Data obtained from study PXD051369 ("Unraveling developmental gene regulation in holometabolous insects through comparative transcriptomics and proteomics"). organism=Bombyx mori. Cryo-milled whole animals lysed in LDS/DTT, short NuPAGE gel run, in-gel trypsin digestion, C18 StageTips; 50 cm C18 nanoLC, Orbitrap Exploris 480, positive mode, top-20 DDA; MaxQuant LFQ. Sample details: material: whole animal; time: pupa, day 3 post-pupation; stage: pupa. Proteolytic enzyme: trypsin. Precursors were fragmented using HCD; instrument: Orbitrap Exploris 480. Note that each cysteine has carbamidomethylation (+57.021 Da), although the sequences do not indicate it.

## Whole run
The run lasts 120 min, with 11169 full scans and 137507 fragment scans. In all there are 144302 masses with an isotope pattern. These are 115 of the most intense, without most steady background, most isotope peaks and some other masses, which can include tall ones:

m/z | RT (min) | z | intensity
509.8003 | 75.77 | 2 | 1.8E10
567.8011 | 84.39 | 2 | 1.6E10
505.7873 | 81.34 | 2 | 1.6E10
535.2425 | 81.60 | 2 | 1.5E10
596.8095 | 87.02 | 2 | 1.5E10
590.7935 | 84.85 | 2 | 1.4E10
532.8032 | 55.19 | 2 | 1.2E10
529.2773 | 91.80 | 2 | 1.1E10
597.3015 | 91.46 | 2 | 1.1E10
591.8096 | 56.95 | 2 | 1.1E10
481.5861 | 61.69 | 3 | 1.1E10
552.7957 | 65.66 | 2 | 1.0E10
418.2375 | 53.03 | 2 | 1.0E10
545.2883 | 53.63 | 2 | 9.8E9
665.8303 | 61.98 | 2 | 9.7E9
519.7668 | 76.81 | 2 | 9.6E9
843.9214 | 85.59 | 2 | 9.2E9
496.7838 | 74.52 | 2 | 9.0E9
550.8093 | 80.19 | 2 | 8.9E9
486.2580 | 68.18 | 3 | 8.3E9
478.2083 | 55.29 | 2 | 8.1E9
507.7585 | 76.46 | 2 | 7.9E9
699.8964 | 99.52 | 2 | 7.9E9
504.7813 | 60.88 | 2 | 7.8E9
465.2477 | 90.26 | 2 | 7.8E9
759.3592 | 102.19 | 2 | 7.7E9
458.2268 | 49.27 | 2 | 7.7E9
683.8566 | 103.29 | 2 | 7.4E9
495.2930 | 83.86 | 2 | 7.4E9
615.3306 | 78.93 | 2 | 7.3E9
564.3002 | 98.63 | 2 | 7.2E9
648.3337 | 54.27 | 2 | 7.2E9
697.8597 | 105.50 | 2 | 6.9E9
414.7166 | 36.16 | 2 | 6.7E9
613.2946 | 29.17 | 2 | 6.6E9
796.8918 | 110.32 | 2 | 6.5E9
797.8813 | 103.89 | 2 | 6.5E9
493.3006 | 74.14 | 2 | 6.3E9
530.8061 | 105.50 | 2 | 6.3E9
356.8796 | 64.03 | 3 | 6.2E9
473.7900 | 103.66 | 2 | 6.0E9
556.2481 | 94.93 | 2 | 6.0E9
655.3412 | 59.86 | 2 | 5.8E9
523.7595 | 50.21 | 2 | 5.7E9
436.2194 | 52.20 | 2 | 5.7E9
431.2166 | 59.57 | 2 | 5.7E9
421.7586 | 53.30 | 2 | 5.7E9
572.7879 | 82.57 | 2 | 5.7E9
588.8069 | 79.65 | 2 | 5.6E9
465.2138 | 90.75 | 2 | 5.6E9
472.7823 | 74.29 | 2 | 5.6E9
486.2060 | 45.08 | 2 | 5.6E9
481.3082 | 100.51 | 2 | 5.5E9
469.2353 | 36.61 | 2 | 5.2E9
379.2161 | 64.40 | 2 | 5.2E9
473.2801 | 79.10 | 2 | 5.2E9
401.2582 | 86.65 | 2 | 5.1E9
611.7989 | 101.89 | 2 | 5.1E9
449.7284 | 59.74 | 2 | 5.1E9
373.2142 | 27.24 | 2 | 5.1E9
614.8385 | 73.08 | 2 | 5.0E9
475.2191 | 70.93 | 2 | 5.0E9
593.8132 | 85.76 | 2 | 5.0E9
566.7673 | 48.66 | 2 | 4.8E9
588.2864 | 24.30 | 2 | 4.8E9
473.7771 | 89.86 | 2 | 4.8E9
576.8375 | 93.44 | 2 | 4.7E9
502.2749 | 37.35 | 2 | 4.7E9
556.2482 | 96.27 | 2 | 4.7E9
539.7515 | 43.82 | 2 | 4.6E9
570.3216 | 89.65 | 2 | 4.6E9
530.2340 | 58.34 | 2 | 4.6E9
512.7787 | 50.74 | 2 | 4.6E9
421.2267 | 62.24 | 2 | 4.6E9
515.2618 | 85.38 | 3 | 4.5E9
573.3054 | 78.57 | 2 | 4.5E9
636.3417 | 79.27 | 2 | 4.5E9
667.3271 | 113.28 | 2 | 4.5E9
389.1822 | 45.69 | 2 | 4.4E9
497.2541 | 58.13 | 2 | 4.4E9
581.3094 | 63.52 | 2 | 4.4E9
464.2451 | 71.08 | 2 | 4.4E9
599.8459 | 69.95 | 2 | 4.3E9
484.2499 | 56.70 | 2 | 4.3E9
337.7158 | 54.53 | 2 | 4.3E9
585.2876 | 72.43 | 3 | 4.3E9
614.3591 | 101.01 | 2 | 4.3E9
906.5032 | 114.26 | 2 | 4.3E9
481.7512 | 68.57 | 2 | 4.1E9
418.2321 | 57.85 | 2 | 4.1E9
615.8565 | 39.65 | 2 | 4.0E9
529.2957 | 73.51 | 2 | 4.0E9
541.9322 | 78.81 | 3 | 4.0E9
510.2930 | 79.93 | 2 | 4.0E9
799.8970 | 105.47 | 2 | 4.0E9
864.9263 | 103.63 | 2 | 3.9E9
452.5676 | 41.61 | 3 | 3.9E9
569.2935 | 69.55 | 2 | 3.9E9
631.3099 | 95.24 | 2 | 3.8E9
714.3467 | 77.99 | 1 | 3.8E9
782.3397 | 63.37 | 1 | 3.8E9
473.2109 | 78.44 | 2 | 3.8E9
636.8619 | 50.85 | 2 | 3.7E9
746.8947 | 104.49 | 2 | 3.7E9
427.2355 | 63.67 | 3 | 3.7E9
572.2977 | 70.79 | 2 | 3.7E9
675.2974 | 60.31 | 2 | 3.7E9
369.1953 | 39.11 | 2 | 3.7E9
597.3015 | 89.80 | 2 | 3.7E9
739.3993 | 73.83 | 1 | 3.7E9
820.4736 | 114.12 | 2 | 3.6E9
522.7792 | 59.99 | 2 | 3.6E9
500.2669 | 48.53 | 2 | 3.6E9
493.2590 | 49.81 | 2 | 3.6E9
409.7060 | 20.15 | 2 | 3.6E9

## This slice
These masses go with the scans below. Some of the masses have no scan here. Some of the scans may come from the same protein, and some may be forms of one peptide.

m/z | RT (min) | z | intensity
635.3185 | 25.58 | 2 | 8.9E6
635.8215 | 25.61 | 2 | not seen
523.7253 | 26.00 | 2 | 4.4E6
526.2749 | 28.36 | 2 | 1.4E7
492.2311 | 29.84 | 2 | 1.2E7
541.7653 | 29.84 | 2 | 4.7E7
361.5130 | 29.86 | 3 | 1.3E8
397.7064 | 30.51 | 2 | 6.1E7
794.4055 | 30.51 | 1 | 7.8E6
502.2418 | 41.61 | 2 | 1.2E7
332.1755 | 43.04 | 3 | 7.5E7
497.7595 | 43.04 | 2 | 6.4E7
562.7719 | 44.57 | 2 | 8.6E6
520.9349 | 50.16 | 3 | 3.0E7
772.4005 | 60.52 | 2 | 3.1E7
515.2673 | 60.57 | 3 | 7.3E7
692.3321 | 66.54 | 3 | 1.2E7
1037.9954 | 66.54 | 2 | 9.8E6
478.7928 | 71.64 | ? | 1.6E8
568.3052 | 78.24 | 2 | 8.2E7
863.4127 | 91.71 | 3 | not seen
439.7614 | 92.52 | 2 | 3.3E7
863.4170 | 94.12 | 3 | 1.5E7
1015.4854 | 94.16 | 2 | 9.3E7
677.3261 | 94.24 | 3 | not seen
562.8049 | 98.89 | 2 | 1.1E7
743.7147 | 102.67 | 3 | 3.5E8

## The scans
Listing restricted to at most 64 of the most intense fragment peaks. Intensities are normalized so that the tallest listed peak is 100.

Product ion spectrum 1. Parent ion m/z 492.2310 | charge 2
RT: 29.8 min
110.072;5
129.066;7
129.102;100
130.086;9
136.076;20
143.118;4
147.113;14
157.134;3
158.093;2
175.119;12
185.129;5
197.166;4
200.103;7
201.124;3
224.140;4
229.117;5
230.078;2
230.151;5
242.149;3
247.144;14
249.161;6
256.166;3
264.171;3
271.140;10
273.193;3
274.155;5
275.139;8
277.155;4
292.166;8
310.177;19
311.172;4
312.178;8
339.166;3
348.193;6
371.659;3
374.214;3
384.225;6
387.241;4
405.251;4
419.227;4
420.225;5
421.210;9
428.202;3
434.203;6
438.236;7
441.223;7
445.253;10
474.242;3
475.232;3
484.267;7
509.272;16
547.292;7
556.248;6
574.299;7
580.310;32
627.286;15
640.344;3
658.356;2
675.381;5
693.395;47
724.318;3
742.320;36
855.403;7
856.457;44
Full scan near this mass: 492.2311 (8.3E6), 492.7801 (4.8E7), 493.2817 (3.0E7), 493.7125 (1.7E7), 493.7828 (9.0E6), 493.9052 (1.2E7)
Peak labels: 110.072 immonium H, 129.066 b2, 158.093 y1-NH3, 175.119 y1, 224.140 b3-H2O, 242.149 b3, 312.178 y2, 339.166 b4-H2O, 371.659 y6++, 428.202 y7++, 441.223 y3, 556.248 y4, 627.286 y5, 742.320 y6, 855.403 y7
Sequence: GALDADEHR, probability 99%
From: protein disulfide-isomerase (A0A8R1WL22)

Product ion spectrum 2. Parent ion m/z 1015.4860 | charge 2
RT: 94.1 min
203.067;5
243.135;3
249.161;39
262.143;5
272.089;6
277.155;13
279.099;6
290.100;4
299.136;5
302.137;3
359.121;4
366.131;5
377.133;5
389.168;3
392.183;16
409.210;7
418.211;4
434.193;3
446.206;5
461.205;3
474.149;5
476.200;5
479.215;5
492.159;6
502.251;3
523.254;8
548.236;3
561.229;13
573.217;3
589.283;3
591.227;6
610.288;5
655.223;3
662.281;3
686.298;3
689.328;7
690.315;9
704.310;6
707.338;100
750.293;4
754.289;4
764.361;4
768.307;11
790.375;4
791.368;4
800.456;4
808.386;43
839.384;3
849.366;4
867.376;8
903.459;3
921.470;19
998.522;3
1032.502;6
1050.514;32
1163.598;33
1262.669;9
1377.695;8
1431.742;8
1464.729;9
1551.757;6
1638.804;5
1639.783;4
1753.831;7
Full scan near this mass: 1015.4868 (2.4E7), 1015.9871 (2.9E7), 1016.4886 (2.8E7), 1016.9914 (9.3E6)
Peak labels: 203.067 int DS, 243.135 int IE, 249.161 a2, 262.143 y2, 272.089 int DSS-H2O, 277.155 b2, 279.099 int YD, 290.100 int DSS, 299.136 int PSN, 302.137 int SDV, 366.131 int YDS, 377.133 int DSSS, 389.168 int SSDV, 392.183 b3, 409.210 y3, 446.206 int PSNF, 461.205 b4-H2O, 479.215 b4, 523.254 y4, 548.236 b5-H2O, 561.229 int PSNFD, 610.288 y5, 689.328 y6-H2O, 690.315 y6-NH3, 707.338 y6, 750.293 b7-H2O, 768.307 b7, 790.375 y7-H2O, 791.368 y7-NH3, 808.386 y7, 839.384 a8, 849.366 b8-H2O, 867.376 b8, 903.459 y8-H2O, 921.470 y8, 1032.502 y9-H2O, 1050.514 y9, 1163.598 y10, 1262.669 y11, 1377.695 y12, 1464.729 y13, 1551.757 y14, 1638.804 y15, 1753.831 y16
Sequence: LYDSSSDVIELTPSNFDK, probability 99%
From: protein disulfide-isomerase (A0A8R1WL22)

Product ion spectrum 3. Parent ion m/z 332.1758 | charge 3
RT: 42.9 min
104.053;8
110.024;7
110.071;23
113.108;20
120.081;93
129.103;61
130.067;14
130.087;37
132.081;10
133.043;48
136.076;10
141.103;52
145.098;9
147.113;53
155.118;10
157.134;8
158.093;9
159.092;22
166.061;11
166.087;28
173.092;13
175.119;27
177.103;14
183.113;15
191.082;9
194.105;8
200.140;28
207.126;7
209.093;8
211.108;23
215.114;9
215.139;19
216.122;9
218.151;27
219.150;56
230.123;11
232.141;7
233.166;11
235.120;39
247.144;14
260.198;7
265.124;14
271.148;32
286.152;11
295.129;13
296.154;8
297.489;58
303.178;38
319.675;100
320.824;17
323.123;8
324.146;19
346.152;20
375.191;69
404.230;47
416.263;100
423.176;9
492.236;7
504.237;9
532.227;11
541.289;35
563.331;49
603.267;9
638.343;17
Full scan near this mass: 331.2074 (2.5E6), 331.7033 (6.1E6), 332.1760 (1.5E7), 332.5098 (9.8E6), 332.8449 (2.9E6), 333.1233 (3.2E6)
Peak labels: 110.071 immonium H, 129.103 y1-H2O, 130.087 y1-NH3, 147.113 y1, 159.092 immonium W, 194.105 y3-NH3++, 200.140 a2, 211.108 b2-NH3, 218.151 y2, 271.148 y4++, 319.675 y5++, 375.191 y6-H2O++, 404.230 y3, 492.236 int PHWA, 541.289 y4, 638.343 y5
Sequence: NLEPHWAK, probability 99%
From: protein disulfide-isomerase (A0A8R1WL22)

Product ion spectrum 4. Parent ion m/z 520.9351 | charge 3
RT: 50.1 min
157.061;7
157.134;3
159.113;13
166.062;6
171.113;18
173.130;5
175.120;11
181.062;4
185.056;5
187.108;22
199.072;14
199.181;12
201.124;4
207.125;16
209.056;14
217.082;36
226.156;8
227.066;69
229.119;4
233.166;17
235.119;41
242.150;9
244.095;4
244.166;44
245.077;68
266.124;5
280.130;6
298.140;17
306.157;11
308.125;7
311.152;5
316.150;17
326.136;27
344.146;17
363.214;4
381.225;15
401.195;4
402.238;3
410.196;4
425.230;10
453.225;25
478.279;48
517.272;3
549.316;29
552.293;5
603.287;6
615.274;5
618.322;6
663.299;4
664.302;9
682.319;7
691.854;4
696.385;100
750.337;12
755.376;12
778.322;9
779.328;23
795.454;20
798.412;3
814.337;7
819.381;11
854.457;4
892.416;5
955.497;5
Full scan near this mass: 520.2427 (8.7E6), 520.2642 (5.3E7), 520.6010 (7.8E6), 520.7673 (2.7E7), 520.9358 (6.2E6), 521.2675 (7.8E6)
Peak labels: 171.113 b2, 175.120 y1, 242.150 b3, 410.196 y7++, 517.272 y5-CH4SO, 603.287 y11++, 618.322 y6-CH4SO, 664.302 y6-H2O, 682.319 y6, 819.381 y7, 854.457 y8-CH4SO, 955.497 y9-CH4SO
Sequence: LGALDATVHTTM[Oxidation]ASR isolated at M+1, probability 60%
From: protein disulfide-isomerase (A0A8R1WL22), if the peptide is right

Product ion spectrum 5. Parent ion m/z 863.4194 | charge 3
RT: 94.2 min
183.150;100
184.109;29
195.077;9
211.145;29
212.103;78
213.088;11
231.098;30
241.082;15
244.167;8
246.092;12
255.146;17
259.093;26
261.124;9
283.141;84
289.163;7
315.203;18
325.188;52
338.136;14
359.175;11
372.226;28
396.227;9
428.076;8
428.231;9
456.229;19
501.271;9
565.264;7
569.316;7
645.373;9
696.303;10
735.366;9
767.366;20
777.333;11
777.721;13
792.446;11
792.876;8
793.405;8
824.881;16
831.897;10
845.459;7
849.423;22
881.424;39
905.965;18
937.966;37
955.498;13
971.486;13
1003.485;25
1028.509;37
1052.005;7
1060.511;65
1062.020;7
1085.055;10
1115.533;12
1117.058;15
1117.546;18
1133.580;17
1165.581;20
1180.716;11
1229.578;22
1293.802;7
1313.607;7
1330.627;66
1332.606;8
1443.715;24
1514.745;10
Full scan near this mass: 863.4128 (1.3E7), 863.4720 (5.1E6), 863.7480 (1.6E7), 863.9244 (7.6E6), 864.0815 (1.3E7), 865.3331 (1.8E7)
Peak labels: 231.098 a2, 241.082 b2-H2O, 259.093 b2, 315.203 y3, 325.188 int PIN, 338.136 b3-H2O, 359.175 int INM, 372.226 y4, 456.229 int PINM, 501.271 y5, 565.264 b5-H2O, 569.316 int PINMI, 696.303 b6-H2O, 735.366 y13-CH4SO++, 767.366 y13++, 824.881 y14++, 849.423 y15-CH4SO++, 881.424 y15++, 905.965 y16-CH4SO++, 937.966 y16++, 971.486 y17-CH4SO++, 1003.485 y17++, 1028.509 y18-CH4SO++, 1052.005 y18-NH3++, 1060.511 y18++, 1085.055 y19-CH4SO++, 1117.058 y19++, 1133.580 y20-CH4SO++, 1165.581 y20++
Sequence: EEPINMILDTEQREELM[Oxidation]EGPAK, probability 90%
From: Arylphorin subunit alpha (A0A8R2C8Y4)

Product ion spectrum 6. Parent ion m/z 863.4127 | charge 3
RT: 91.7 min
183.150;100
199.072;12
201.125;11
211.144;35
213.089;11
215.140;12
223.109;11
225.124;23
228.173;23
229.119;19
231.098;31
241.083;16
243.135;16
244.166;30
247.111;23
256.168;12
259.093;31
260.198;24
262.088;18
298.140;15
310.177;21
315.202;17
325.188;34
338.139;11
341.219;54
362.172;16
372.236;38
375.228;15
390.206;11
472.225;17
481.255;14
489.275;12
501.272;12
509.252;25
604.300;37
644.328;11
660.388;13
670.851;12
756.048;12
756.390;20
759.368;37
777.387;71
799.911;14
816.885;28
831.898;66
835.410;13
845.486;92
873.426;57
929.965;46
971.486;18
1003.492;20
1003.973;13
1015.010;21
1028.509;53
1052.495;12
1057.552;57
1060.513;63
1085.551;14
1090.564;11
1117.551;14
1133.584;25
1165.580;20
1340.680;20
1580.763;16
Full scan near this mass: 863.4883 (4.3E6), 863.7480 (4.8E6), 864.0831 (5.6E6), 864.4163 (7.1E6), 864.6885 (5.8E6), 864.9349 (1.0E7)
Same precursor as scan 5, but 2 min earlier. A modification may sit on another residue here, which would move the fragments between the two sites. The peaks in common include scan 5's b2, y3, y5, y18++ and y20++.
Peak labels: 201.125 y2-NH3, 231.098 a2, 241.083 b2-H2O, 259.093 b2, 315.202 y3, 325.188 int PIN, 338.139 b3-H2O, 472.225 int PINM[Oxidation], 501.272 y5, 644.328 y11++, 759.368 y13++, 777.387 y20+++, 816.885 y14++, 873.426 y15++, 929.965 y16++, 1003.492 y9, 1028.509 y18-CH4SO++, 1060.513 y18++, 1133.584 y20-CH4SO++, 1165.580 y20++
Sequence: EEPINM[Oxidation]ILDTEQREELMEGPAK, probability 90%
From: Arylphorin subunit alpha (A0A8R2C8Y4)

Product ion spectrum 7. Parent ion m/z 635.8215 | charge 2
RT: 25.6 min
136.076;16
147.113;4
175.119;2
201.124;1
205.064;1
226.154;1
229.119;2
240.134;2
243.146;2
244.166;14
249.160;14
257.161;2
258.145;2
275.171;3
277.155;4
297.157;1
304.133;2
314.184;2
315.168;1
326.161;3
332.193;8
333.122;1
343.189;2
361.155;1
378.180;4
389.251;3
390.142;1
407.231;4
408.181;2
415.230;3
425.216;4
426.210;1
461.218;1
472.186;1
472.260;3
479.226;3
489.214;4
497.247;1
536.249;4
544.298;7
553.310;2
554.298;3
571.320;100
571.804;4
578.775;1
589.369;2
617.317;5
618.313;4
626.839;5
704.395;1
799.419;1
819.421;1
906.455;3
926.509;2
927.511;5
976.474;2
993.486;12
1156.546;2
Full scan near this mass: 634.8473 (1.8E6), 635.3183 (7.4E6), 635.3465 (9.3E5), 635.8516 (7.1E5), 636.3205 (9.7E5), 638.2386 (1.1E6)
Peak labels: 136.076 immonium Y, 147.113 y1, 249.160 a2, 277.155 b2, 297.157 int TVN-H2O, 315.168 int TVN, 389.251 y3, 497.247 y9++, 578.775 y10++, 589.369 y5, 704.395 y6, 819.421 y7, 906.455 y8, 993.486 y9, 1156.546 y10
Sequence: LYSSDDTVNKK isolated at M+1, probability 98%
From: Arylphorin subunit alpha (A0A8R2C8Y4)

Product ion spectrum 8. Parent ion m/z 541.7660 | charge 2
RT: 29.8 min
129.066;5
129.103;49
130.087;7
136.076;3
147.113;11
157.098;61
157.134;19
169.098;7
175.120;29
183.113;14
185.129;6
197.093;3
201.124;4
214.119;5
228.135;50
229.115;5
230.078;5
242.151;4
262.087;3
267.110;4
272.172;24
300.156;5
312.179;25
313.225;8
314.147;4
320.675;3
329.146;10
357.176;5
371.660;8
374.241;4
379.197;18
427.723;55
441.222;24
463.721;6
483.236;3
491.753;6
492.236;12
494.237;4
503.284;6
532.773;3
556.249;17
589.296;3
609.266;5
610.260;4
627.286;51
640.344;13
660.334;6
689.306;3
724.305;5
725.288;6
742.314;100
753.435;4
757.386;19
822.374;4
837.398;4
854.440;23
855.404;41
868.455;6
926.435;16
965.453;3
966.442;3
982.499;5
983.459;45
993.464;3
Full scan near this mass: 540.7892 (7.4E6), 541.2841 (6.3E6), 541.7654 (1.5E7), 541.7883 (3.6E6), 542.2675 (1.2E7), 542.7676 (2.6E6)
Compared with scan 1, the neutral mass is about 99.07 Da heavier. The two peak together, so the shorter may have broken off the longer in the ion source. The peaks in common include scan 1's y1, y2, y3, y4, y5, y6, y6++ and y7. Moved by the same mass: scan 1's b2 to 228.135 (b3 here).
Peak labels: 129.066 int GA, 129.103 a2, 157.098 b2, 157.134 int AL-CO, 175.120 y1, 185.129 int AL, 228.135 b3, 242.151 int GAL, 267.110 int EH, 300.156 int ALD, 312.179 y2, 314.147 y5++, 357.176 int GALD, 371.660 y6++, 441.222 y3, 463.721 y8++, 492.236 y9++, 556.249 y4, 610.260 y5-NH3, 627.286 y5, 724.305 y6-H2O, 725.288 y6-NH3, 742.314 y6, 855.404 y7, 926.435 y8, 965.453 y9-H2O, 983.459 y9
Sequence: VGALDADEHR, probability 99%
From: protein disulfide-isomerase (A0A8R1WL22)
Probably mixed in: KVPPAVEGER (2+, m/z 541.30): 589.296 y5, 660.334 y6, 757.386 y7, 854.440 y8

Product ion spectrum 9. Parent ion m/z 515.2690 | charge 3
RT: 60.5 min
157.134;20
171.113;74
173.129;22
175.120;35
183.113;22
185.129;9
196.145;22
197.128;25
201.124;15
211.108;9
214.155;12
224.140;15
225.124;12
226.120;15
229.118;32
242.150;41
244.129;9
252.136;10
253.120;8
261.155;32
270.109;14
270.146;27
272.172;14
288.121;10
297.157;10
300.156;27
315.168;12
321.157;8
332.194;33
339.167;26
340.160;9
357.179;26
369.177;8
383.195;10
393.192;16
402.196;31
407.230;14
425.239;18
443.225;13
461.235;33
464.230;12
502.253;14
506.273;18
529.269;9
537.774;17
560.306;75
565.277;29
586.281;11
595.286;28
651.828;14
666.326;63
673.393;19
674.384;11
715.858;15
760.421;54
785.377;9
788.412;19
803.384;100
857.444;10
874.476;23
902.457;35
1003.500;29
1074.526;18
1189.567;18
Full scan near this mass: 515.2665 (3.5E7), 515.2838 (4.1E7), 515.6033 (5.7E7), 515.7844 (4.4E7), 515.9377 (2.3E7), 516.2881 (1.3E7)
Peak labels: 157.134 int AL-CO, 171.113 b2, 173.129 int TV-CO, 175.120 y1, 183.113 int TV-H2O, 185.129 int AL, 201.124 int TV, 214.155 a3, 224.140 b3-H2O, 229.118 int LD, 242.150 b3, 270.109 int DAT-H2O, 288.121 int DAT, 300.156 int ALD, 340.160 int HTT, 357.179 int GALD, 393.192 y7-H2O++, 402.196 y7++, 464.230 y4, 502.253 y9++, 537.774 y10++, 565.277 y5, 586.281 y11-H2O++, 595.286 y11++, 651.828 y12++, 666.326 y6, 715.858 y14++, 785.377 y7-H2O, 803.384 y7, 902.457 y8, 1003.500 y9, 1189.567 y11
Sequence: LGALDATVHTTMASR, probability 99%
From: protein disulfide-isomerase (A0A8R1WL22)

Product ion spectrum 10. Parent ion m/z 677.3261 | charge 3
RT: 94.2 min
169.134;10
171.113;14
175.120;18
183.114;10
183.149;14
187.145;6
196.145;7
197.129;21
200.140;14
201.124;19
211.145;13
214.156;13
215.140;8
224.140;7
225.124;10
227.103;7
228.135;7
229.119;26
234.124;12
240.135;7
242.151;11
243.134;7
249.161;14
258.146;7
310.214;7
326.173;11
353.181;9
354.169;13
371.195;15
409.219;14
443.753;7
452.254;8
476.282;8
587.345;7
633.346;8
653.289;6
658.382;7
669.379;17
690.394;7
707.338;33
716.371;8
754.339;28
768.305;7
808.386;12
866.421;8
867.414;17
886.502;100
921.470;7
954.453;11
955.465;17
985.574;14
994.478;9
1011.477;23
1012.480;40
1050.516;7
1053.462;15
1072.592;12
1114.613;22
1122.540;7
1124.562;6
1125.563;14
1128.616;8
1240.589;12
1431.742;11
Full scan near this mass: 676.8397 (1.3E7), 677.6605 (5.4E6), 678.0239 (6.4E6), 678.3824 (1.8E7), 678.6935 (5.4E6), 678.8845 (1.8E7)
Same neutral mass as scan 2, at another charge and at about the same time. Recurring here: that scan's b7, y6, y7, y8 and y9.
Peak labels: 249.161 a2, 354.169 y6++, 707.338 y6, 768.305 b7, 808.386 y7, 921.470 y8, 1050.516 y9
Sequence: LYDSSSDVIELTPSNFDK, probability 90%
From: protein disulfide-isomerase (A0A8R1WL22)

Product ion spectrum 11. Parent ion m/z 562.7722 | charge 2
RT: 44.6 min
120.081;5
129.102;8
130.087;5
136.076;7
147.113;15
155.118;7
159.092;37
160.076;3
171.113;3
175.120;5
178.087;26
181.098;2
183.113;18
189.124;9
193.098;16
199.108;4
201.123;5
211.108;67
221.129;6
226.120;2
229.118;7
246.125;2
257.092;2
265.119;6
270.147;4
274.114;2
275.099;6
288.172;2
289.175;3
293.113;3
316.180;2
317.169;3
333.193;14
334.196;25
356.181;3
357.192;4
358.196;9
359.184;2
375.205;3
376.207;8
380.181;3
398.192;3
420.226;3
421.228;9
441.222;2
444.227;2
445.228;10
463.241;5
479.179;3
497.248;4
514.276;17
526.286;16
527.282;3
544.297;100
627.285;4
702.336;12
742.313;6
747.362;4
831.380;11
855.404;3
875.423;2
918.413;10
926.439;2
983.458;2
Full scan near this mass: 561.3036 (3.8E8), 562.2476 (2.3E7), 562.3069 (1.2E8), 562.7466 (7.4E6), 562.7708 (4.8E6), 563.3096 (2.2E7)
Peak labels: 171.113 a2, 175.120 y1, 181.098 b2-H2O, 199.108 b2, 270.147 b3, 441.222 y3, 627.285 y5, 742.313 y6, 855.404 y7, 926.439 y8, 983.458 y9
Sequence: [Acetyl]-VGALDADEHR, probability 35%
From: protein disulfide-isomerase (A0A8R1WL22), if the peptide is right

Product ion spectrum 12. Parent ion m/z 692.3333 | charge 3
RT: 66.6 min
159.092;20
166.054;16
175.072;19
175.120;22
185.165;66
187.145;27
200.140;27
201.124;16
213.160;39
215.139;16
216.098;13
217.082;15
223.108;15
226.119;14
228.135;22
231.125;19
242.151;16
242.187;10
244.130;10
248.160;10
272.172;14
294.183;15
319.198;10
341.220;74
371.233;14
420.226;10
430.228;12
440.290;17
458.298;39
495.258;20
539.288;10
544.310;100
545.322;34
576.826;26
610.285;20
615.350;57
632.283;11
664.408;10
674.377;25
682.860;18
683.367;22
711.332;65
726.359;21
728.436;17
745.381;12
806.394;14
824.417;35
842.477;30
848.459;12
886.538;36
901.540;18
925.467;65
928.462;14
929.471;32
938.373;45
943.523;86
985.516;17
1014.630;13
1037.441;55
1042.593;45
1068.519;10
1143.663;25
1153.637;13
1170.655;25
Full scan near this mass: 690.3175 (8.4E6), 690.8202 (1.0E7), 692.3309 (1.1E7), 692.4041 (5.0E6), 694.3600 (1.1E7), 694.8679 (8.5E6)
Peak labels: 175.072 b2, 294.183 y2, 430.228 int KSDV, 495.258 y4, 610.285 y5, 711.332 y6, 824.417 y7, 925.467 y8, 938.373 b10, 1037.441 b11
Sequence: SSGSSSDKSDVITLTDSNFK, probability 90%
From: protein disulfide-isomerase (A0A8R1WL22)
Probably mixed in: VIQVTNIAPQATK (2+, m/z 691.90): 213.160 b2, 248.160 y2, 319.198 y3, 341.220 b3, 440.290 b4, 544.310 y5, 615.350 y6, 728.436 y7, 842.477 y8, 943.523 y9, 1042.593 y10, 1170.655 y11

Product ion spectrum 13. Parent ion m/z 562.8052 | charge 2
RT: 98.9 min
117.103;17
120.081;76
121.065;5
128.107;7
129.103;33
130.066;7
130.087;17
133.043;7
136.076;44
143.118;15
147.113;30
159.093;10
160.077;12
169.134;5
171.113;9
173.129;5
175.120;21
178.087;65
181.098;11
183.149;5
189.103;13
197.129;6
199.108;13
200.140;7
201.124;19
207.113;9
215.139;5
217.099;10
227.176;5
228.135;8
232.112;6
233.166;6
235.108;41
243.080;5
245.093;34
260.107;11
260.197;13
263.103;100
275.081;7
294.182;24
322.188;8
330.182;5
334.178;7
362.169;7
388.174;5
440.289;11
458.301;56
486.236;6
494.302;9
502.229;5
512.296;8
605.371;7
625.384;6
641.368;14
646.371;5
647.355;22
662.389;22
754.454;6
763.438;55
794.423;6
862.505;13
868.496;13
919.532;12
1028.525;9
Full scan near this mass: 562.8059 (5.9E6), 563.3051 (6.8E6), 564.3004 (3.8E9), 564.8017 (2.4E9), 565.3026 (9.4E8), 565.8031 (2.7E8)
Peak labels: 120.081 immonium F, 129.103 y1-H2O, 130.087 y1-NH3, 136.076 immonium Y, 147.113 y1, 171.113 int PT-CO, 173.129 int VT-CO, 178.087 a1, 181.098 int PT-H2O, 197.129 int TI-H2O, 199.108 int PT, 201.124 int VT, 215.139 int TI, 235.108 a2, 245.093 b2-H2O, 260.197 y2, 263.103 b2, 294.182 y5-H2O++, 334.178 a3, 362.169 b3, 440.289 y4-H2O, 458.301 y4, 502.229 b5-H2O, 605.371 y5, 662.389 y6, 763.438 y7, 862.505 y8, 919.532 y9
Sequence: [Acetyl]-YGVTGFPTIK, probability 85%
From: protein disulfide-isomerase (A0A8R1WL22)

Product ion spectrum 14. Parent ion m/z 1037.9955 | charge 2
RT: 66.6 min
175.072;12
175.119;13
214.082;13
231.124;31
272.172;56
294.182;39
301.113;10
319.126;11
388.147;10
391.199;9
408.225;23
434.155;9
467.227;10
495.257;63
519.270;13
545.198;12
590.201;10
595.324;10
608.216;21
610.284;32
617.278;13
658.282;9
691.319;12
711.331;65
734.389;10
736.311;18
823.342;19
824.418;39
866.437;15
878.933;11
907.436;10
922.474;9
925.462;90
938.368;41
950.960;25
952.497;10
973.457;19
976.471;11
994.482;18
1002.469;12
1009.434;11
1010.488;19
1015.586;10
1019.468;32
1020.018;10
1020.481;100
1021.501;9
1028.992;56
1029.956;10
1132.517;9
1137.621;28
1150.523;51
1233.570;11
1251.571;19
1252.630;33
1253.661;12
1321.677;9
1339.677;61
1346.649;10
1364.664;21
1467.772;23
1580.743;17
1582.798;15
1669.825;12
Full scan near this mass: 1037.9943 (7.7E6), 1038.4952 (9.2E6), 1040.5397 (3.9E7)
Same neutral mass as scan 12, at another charge and at about the same time. Recurring here: scan 12's b2, b10, y2, y4, y5, y6, y7 and y8.
Peak labels: 175.072 b2, 214.082 b3-H2O, 294.182 y2, 301.113 b4-H2O, 319.126 b4, 388.147 b5-H2O, 391.199 y3-NH3, 408.225 y3, 495.257 y4, 590.201 b7-H2O, 608.216 b7, 610.284 y5, 617.278 b13-H2O++, 711.331 y6, 734.389 y13++, 736.311 b8, 823.342 b9, 824.418 y7, 878.933 y16++, 925.462 y8, 938.368 b10, 950.960 y18++, 994.482 y19++, 1028.992 p-H2O++, 1132.517 b12-H2O, 1137.621 y10, 1150.523 b12, 1233.570 b13-H2O, 1251.571 b13, 1321.677 y12-H2O, 1339.677 y12, 1346.649 b14-H2O, 1364.664 b14, 1467.772 y13, 1580.743 b16, 1582.798 y14, 1669.825 y15
Sequence: SSGSSSDKSDVITLTDSNFK, probability 99%
From: protein disulfide-isomerase (A0A8R1WL22)

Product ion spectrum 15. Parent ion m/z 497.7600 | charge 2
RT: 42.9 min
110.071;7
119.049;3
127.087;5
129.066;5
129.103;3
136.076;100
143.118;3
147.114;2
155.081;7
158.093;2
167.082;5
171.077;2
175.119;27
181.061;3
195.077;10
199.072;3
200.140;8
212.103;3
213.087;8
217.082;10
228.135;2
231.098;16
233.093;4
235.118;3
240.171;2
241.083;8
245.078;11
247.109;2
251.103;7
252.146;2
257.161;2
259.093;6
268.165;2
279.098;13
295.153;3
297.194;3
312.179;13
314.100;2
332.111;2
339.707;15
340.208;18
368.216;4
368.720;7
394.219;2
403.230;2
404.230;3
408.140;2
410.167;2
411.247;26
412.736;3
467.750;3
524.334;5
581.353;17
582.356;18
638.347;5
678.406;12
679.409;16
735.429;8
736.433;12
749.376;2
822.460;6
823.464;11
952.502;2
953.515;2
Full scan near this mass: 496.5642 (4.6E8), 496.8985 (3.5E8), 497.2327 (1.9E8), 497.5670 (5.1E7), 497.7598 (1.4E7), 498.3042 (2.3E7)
The same neutral mass as scan 3, in a different charge state and at about the same time. The peaks in common include that scan's y1, y3 and y5.
Peak labels: 110.071 immonium H, 129.103 y1-H2O, 147.114 y1, 200.140 a2, 228.135 b2, 404.230 y3, 638.347 y5, 749.376 y6-H2O
Sequence: NLEPHWAK, probability 90%
From: protein disulfide-isomerase (A0A8R1WL22)
Probably mixed in: EEYDESGPGIVHR (3+, m/z 496.56): 175.119 y1, 259.093 b2, 312.179 y2, 411.247 y3, 524.334 y4, 581.353 y5, 678.406 y6, 735.429 y7, 822.460 y8

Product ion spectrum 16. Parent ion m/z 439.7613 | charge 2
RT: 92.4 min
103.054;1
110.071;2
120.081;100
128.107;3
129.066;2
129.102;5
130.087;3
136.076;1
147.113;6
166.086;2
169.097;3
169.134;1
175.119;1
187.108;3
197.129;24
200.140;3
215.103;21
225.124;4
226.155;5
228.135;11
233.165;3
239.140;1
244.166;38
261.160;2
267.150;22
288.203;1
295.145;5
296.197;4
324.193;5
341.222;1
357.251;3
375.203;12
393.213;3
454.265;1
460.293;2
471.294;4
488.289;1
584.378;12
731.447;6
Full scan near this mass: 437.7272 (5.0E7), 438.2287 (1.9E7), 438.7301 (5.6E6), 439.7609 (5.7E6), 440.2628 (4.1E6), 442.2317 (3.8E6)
Peak labels: 120.081 immonium F, 129.102 y1-H2O, 130.087 y1-NH3, 147.113 y1, 200.140 int IN-CO, 226.155 y2-H2O, 228.135 int IN, 233.165 int FI-CO, 244.166 y2, 261.160 int FI, 267.150 a2, 295.145 b2, 357.251 y3, 375.203 int FIN, 454.265 y4-NH3, 471.294 y4, 488.289 int FINI, 584.378 y5, 731.447 y6
Sequence: FFINIPK, probability 99%
From: Arylphorin subunit alpha (A0A8R2C8Y4)

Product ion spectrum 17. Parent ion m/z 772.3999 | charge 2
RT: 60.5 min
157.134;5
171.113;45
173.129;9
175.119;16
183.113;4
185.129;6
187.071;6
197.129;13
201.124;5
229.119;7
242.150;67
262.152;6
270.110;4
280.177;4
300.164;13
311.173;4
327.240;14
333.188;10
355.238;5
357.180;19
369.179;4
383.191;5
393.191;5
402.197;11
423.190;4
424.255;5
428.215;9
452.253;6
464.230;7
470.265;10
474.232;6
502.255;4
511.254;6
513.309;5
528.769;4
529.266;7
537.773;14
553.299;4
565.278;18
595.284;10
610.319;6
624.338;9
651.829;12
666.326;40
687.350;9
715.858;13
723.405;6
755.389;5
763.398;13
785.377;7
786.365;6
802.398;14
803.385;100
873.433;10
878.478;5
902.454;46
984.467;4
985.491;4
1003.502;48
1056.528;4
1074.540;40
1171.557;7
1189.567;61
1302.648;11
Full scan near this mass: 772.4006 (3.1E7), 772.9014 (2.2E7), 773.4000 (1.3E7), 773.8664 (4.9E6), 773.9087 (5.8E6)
The same neutral mass as scan 9, at another charge and at about the same time. The peaks in common include scan 9's y8, y9, y9++, y10++, y11, y11++, y12++ and y14++.
Peak labels: 157.134 int AL-CO, 171.113 b2, 173.129 int TV-CO, 175.119 y1, 183.113 int TV-H2O, 185.129 int AL, 187.071 int DA, 201.124 int TV, 229.119 int LD, 242.150 b3, 262.152 y2, 327.240 a4, 333.188 y3, 355.238 b4, 357.180 int GALD, 393.191 y7-H2O++, 402.197 y7++, 452.253 b5-H2O, 464.230 y4, 470.265 b5, 502.255 y9++, 528.769 y10-H2O++, 537.773 y10++, 565.278 y5, 595.284 y11++, 624.338 b7-H2O, 651.829 y12++, 666.326 y6, 687.350 y13++, 715.858 y14++, 723.405 b8-H2O, 763.398 p-H2O++, 785.377 y7-H2O, 786.365 y7-NH3, 803.385 y7, 878.478 b9, 902.454 y8, 985.491 y9-H2O, 1003.502 y9, 1056.528 y10-H2O, 1074.540 y10, 1171.557 y11-H2O, 1189.567 y11, 1302.648 y12
Sequence: LGALDATVHTTMASR, probability 99%
From: protein disulfide-isomerase (A0A8R1WL22)

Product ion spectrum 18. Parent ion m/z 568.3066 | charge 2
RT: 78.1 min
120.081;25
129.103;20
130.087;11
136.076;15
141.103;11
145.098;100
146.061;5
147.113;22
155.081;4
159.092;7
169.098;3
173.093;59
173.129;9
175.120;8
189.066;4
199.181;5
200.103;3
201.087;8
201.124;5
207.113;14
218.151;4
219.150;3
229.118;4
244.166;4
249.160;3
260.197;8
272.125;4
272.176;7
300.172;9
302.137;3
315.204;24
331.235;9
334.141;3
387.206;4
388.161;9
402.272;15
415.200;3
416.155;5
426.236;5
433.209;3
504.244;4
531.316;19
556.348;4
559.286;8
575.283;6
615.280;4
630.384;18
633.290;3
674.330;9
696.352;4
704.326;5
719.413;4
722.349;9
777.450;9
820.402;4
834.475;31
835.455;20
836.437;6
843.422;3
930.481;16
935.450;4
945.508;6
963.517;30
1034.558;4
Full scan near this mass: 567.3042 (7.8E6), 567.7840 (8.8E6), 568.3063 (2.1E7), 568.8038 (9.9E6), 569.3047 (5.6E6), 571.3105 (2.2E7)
Peak labels: 120.081 immonium F, 129.103 y1-H2O, 130.087 y1-NH3, 145.098 a2, 147.113 y1, 155.081 b2-H2O, 173.093 b2, 201.087 int AE, 201.124 int VE-CO, 229.118 int VE, 260.197 y2, 272.125 int EAA, 302.137 b3, 331.235 y3, 334.141 int EGF, 402.272 y4, 433.209 int EGFV, 531.316 y5, 630.384 y6, 777.450 y7, 834.475 y8, 945.508 y9-H2O, 963.517 y9, 1034.558 y10
Sequence: TAEGFVEAALK, probability 99%
From: protein disulfide-isomerase (A0A8R1WL22)

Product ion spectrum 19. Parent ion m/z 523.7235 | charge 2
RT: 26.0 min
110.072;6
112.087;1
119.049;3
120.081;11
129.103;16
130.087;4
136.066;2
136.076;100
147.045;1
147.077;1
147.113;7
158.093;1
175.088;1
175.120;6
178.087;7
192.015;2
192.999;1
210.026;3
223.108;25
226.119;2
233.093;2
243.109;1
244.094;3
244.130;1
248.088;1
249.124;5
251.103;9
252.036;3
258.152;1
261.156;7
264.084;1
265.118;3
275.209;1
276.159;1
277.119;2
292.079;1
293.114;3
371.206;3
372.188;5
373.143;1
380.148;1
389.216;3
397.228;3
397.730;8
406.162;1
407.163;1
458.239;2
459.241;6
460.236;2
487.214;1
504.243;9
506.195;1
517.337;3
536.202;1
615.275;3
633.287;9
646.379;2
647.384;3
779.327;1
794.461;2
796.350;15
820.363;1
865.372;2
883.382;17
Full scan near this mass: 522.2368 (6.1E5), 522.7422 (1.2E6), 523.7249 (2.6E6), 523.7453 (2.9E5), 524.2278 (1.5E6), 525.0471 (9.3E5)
Peak labels: 129.103 y1-H2O, 130.087 y1-NH3, 136.076 immonium Y, 147.113 y1, 223.108 a2, 233.093 b2-H2O, 243.109 int QN, 244.094 int DQ, 244.130 y2-NH3, 251.103 b2, 261.156 y2, 265.118 int YE-CO, 293.114 int YE, 371.206 y3-H2O, 372.188 y3-NH3, 380.148 int SYE, 389.216 y3, 487.214 y4-NH3, 504.243 y4, 536.202 int YEDQ, 615.275 y5-H2O, 633.287 y5, 779.327 y6-NH3, 796.350 y6, 865.372 y7-H2O, 883.382 y7
Sequence: YSYEDQNK, probability 99%
From: Arylphorin subunit alpha (A0A8R2C8Y4)

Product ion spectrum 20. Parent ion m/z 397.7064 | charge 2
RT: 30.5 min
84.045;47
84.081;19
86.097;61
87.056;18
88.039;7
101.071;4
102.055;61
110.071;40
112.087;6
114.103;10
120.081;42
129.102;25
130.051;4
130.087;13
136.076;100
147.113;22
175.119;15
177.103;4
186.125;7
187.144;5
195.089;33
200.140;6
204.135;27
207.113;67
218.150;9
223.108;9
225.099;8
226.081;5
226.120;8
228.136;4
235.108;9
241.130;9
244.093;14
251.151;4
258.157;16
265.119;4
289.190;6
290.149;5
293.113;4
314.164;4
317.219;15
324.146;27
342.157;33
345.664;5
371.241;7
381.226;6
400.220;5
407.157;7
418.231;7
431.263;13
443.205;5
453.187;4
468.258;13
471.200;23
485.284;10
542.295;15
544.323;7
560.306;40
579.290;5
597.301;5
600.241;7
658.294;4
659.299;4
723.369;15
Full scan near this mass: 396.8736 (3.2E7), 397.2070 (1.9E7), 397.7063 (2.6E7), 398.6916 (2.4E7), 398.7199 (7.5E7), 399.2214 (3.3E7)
Peak labels: 84.045 immonium E-H2O, 84.081 immonium K-NH3, 86.097 immonium L/I, 87.056 immonium N, 102.055 immonium E, 129.102 y1-H2O, 130.087 y1-NH3, 136.076 immonium Y, 147.113 y1, 186.125 y2-H2O, 204.135 y2, 207.113 a2, 235.108 b2, 317.219 y3, 407.157 int YEN, 431.263 y4, 542.295 y5-H2O, 560.306 y5, 723.369 y6
Sequence: AYENLGK, probability 98%
From: protein disulfide-isomerase (A0A8R1WL22)

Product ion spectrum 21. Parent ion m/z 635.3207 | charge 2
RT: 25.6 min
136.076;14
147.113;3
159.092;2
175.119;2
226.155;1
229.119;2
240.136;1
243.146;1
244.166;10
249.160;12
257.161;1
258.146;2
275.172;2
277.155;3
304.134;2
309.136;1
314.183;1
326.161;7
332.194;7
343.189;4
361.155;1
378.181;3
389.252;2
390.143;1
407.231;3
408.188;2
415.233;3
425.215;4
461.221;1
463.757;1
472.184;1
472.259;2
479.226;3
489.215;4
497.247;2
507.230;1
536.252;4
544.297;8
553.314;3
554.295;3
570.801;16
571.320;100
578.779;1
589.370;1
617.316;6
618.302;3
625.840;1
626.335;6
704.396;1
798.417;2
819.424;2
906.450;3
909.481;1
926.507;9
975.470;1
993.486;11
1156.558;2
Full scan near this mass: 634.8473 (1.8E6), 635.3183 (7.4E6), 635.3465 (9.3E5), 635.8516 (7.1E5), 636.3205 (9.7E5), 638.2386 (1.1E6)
Peak labels: 136.076 immonium Y, 147.113 y1, 249.160 a2, 277.155 b2, 389.252 y3, 497.247 y9++, 578.779 y10++, 589.370 y5, 704.396 y6, 819.424 y7, 906.450 y8, 975.470 y9-H2O, 993.486 y9, 1156.558 y10
Sequence: LYSSDDTVNKK, probability 99%
From: Arylphorin subunit alpha (A0A8R2C8Y4)

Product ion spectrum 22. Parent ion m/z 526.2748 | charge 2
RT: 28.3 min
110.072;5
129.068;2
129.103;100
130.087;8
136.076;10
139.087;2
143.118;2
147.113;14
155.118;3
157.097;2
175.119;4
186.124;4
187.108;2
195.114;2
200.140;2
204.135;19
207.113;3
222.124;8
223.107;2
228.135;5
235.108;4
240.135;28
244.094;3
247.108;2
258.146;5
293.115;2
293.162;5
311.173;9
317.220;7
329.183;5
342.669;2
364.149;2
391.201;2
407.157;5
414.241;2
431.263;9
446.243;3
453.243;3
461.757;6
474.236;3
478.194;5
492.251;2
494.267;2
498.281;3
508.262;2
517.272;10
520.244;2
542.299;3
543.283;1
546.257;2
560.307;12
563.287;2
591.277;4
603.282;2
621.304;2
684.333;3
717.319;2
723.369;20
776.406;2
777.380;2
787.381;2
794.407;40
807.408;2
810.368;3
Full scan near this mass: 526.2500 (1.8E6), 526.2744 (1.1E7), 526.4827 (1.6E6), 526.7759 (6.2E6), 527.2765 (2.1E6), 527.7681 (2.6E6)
Against scan 20, this peptide measures about 257.14 Da heavier. The peaks in common include that scan's y1, y2, y3, y4, y5 and y6. Moved by the same mass: that scan's b2 to 492.251 (b4 here).
Peak labels: 129.103 y1-H2O, 130.087 y1-NH3, 136.076 immonium Y, 147.113 y1, 186.124 y2-H2O, 187.108 y2-NH3, 200.140 int KA, 204.135 y2, 207.113 int AY-CO, 228.135 int NL, 235.108 int AY, 240.135 b2-H2O, 244.094 int EN, 258.146 b2, 293.115 int YE, 311.173 b3-H2O, 317.220 y3, 329.183 b3, 364.149 int AYE, 407.157 int YEN, 414.241 y4-NH3, 431.263 y4, 453.243 y8-NH3++, 461.757 y8++, 474.236 b4-H2O, 478.194 int AYEN, 492.251 b4, 517.272 p-H2O++, 520.244 int YENL, 542.299 y5-H2O, 543.283 y5-NH3, 560.307 y5, 603.282 b5-H2O, 717.319 b6-H2O, 723.369 y6, 777.380 y7-NH3, 794.407 y7
Sequence: EKAYENLGK, probability 99%
From: protein disulfide-isomerase (A0A8R1WL22)

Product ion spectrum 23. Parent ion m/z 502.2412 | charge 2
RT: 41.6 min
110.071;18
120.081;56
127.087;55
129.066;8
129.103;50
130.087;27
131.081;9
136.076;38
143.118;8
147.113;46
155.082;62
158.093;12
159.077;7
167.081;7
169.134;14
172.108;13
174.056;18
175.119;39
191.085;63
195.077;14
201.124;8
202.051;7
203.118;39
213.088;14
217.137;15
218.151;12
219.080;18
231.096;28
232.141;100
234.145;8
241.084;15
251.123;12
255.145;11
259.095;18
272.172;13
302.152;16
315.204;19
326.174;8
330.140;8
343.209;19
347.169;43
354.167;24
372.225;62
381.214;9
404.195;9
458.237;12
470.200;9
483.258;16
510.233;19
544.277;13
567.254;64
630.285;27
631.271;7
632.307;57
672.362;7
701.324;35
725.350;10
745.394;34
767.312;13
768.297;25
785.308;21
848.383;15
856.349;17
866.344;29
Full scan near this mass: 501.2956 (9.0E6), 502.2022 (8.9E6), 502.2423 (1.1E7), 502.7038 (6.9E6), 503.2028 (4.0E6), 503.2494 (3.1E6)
Compared with scan 5, the neutral mass is about 1584.77 Da lighter. Recurring here: scan 5's b2, y3 and y4.
Peak labels: 129.103 y1-H2O, 130.087 y1-NH3, 147.113 y1, 201.124 y2-NH3, 218.151 y2, 231.096 a2, 241.084 b2-H2O, 259.095 b2, 315.204 y3, 354.167 b3-H2O, 372.225 y4, 483.258 y5-H2O, 632.307 y6, 745.394 y7
Sequence: EELMEGPAK, probability 95%
From: Arylphorin subunit alpha (A0A8R2C8Y4)

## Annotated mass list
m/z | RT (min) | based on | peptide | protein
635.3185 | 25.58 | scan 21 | LYSSDDTVNKK | Arylphorin subunit alpha (A0A8R2C8Y4)
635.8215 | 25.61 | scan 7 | LYSSDDTVNKK isolated at M+1 | Arylphorin subunit alpha (A0A8R2C8Y4)
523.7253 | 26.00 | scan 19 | YSYEDQNK | Arylphorin subunit alpha (A0A8R2C8Y4)
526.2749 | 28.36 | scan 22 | EKAYENLGK | protein disulfide-isomerase (A0A8R1WL22)
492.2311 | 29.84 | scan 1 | GALDADEHR | protein disulfide-isomerase (A0A8R1WL22)
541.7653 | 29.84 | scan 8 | VGALDADEHR | protein disulfide-isomerase (A0A8R1WL22)
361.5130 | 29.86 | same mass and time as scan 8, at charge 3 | VGALDADEHR | protein disulfide-isomerase (A0A8R1WL22)
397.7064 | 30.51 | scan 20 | AYENLGK | protein disulfide-isomerase (A0A8R1WL22)
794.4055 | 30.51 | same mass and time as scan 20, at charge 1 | AYENLGK | protein disulfide-isomerase (A0A8R1WL22)
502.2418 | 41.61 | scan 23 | EELMEGPAK | Arylphorin subunit alpha (A0A8R2C8Y4)
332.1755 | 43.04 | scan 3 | NLEPHWAK | protein disulfide-isomerase (A0A8R1WL22)
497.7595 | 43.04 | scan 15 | NLEPHWAK | protein disulfide-isomerase (A0A8R1WL22)
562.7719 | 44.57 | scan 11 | [Acetyl]-VGALDADEHR (only a guess) | protein disulfide-isomerase (A0A8R1WL22), if the peptide is right
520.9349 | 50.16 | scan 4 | LGALDATVHTTM[Oxidation]ASR isolated at M+1 (uncertain) | protein disulfide-isomerase (A0A8R1WL22), if the peptide is right
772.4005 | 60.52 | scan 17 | LGALDATVHTTMASR | protein disulfide-isomerase (A0A8R1WL22)
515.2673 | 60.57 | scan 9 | LGALDATVHTTMASR | protein disulfide-isomerase (A0A8R1WL22)
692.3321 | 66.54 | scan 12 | SSGSSSDKSDVITLTDSNFK | protein disulfide-isomerase (A0A8R1WL22)
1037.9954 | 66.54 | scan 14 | SSGSSSDKSDVITLTDSNFK | protein disulfide-isomerase (A0A8R1WL22)
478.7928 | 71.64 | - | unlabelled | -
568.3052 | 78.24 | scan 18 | TAEGFVEAALK | protein disulfide-isomerase (A0A8R1WL22)
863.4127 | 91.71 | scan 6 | EEPINM[Oxidation]ILDTEQREELMEGPAK | Arylphorin subunit alpha (A0A8R2C8Y4)
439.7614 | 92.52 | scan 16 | FFINIPK | Arylphorin subunit alpha (A0A8R2C8Y4)
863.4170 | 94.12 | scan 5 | EEPINMILDTEQREELM[Oxidation]EGPAK | Arylphorin subunit alpha (A0A8R2C8Y4)
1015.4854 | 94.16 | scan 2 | LYDSSSDVIELTPSNFDK | protein disulfide-isomerase (A0A8R1WL22)
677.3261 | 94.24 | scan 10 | LYDSSSDVIELTPSNFDK | protein disulfide-isomerase (A0A8R1WL22)
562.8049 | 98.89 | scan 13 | [Acetyl]-YGVTGFPTIK | protein disulfide-isomerase (A0A8R1WL22)
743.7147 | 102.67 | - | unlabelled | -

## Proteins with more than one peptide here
- Scans 1, 2, 3, 8, 9, 10, 12, 13, 14, 15, 17, 18, 20 and 22: 10 peptides of protein disulfide-isomerase (A0A8R1WL22). These scans cover residues 19-36, 77-86, 92-101, 116-126, 130-138, 140-159, 183-190 and 201-215 of its 424 residues. Scans 4 and 11 may belong here too.
- Scans 5, 6, 7, 16, 19, 21 and 23: 5 peptides of Arylphorin subunit alpha (A0A8R2C8Y4). These scans cover residues 725-746, 774-792 and 878-884 of its 907 residues.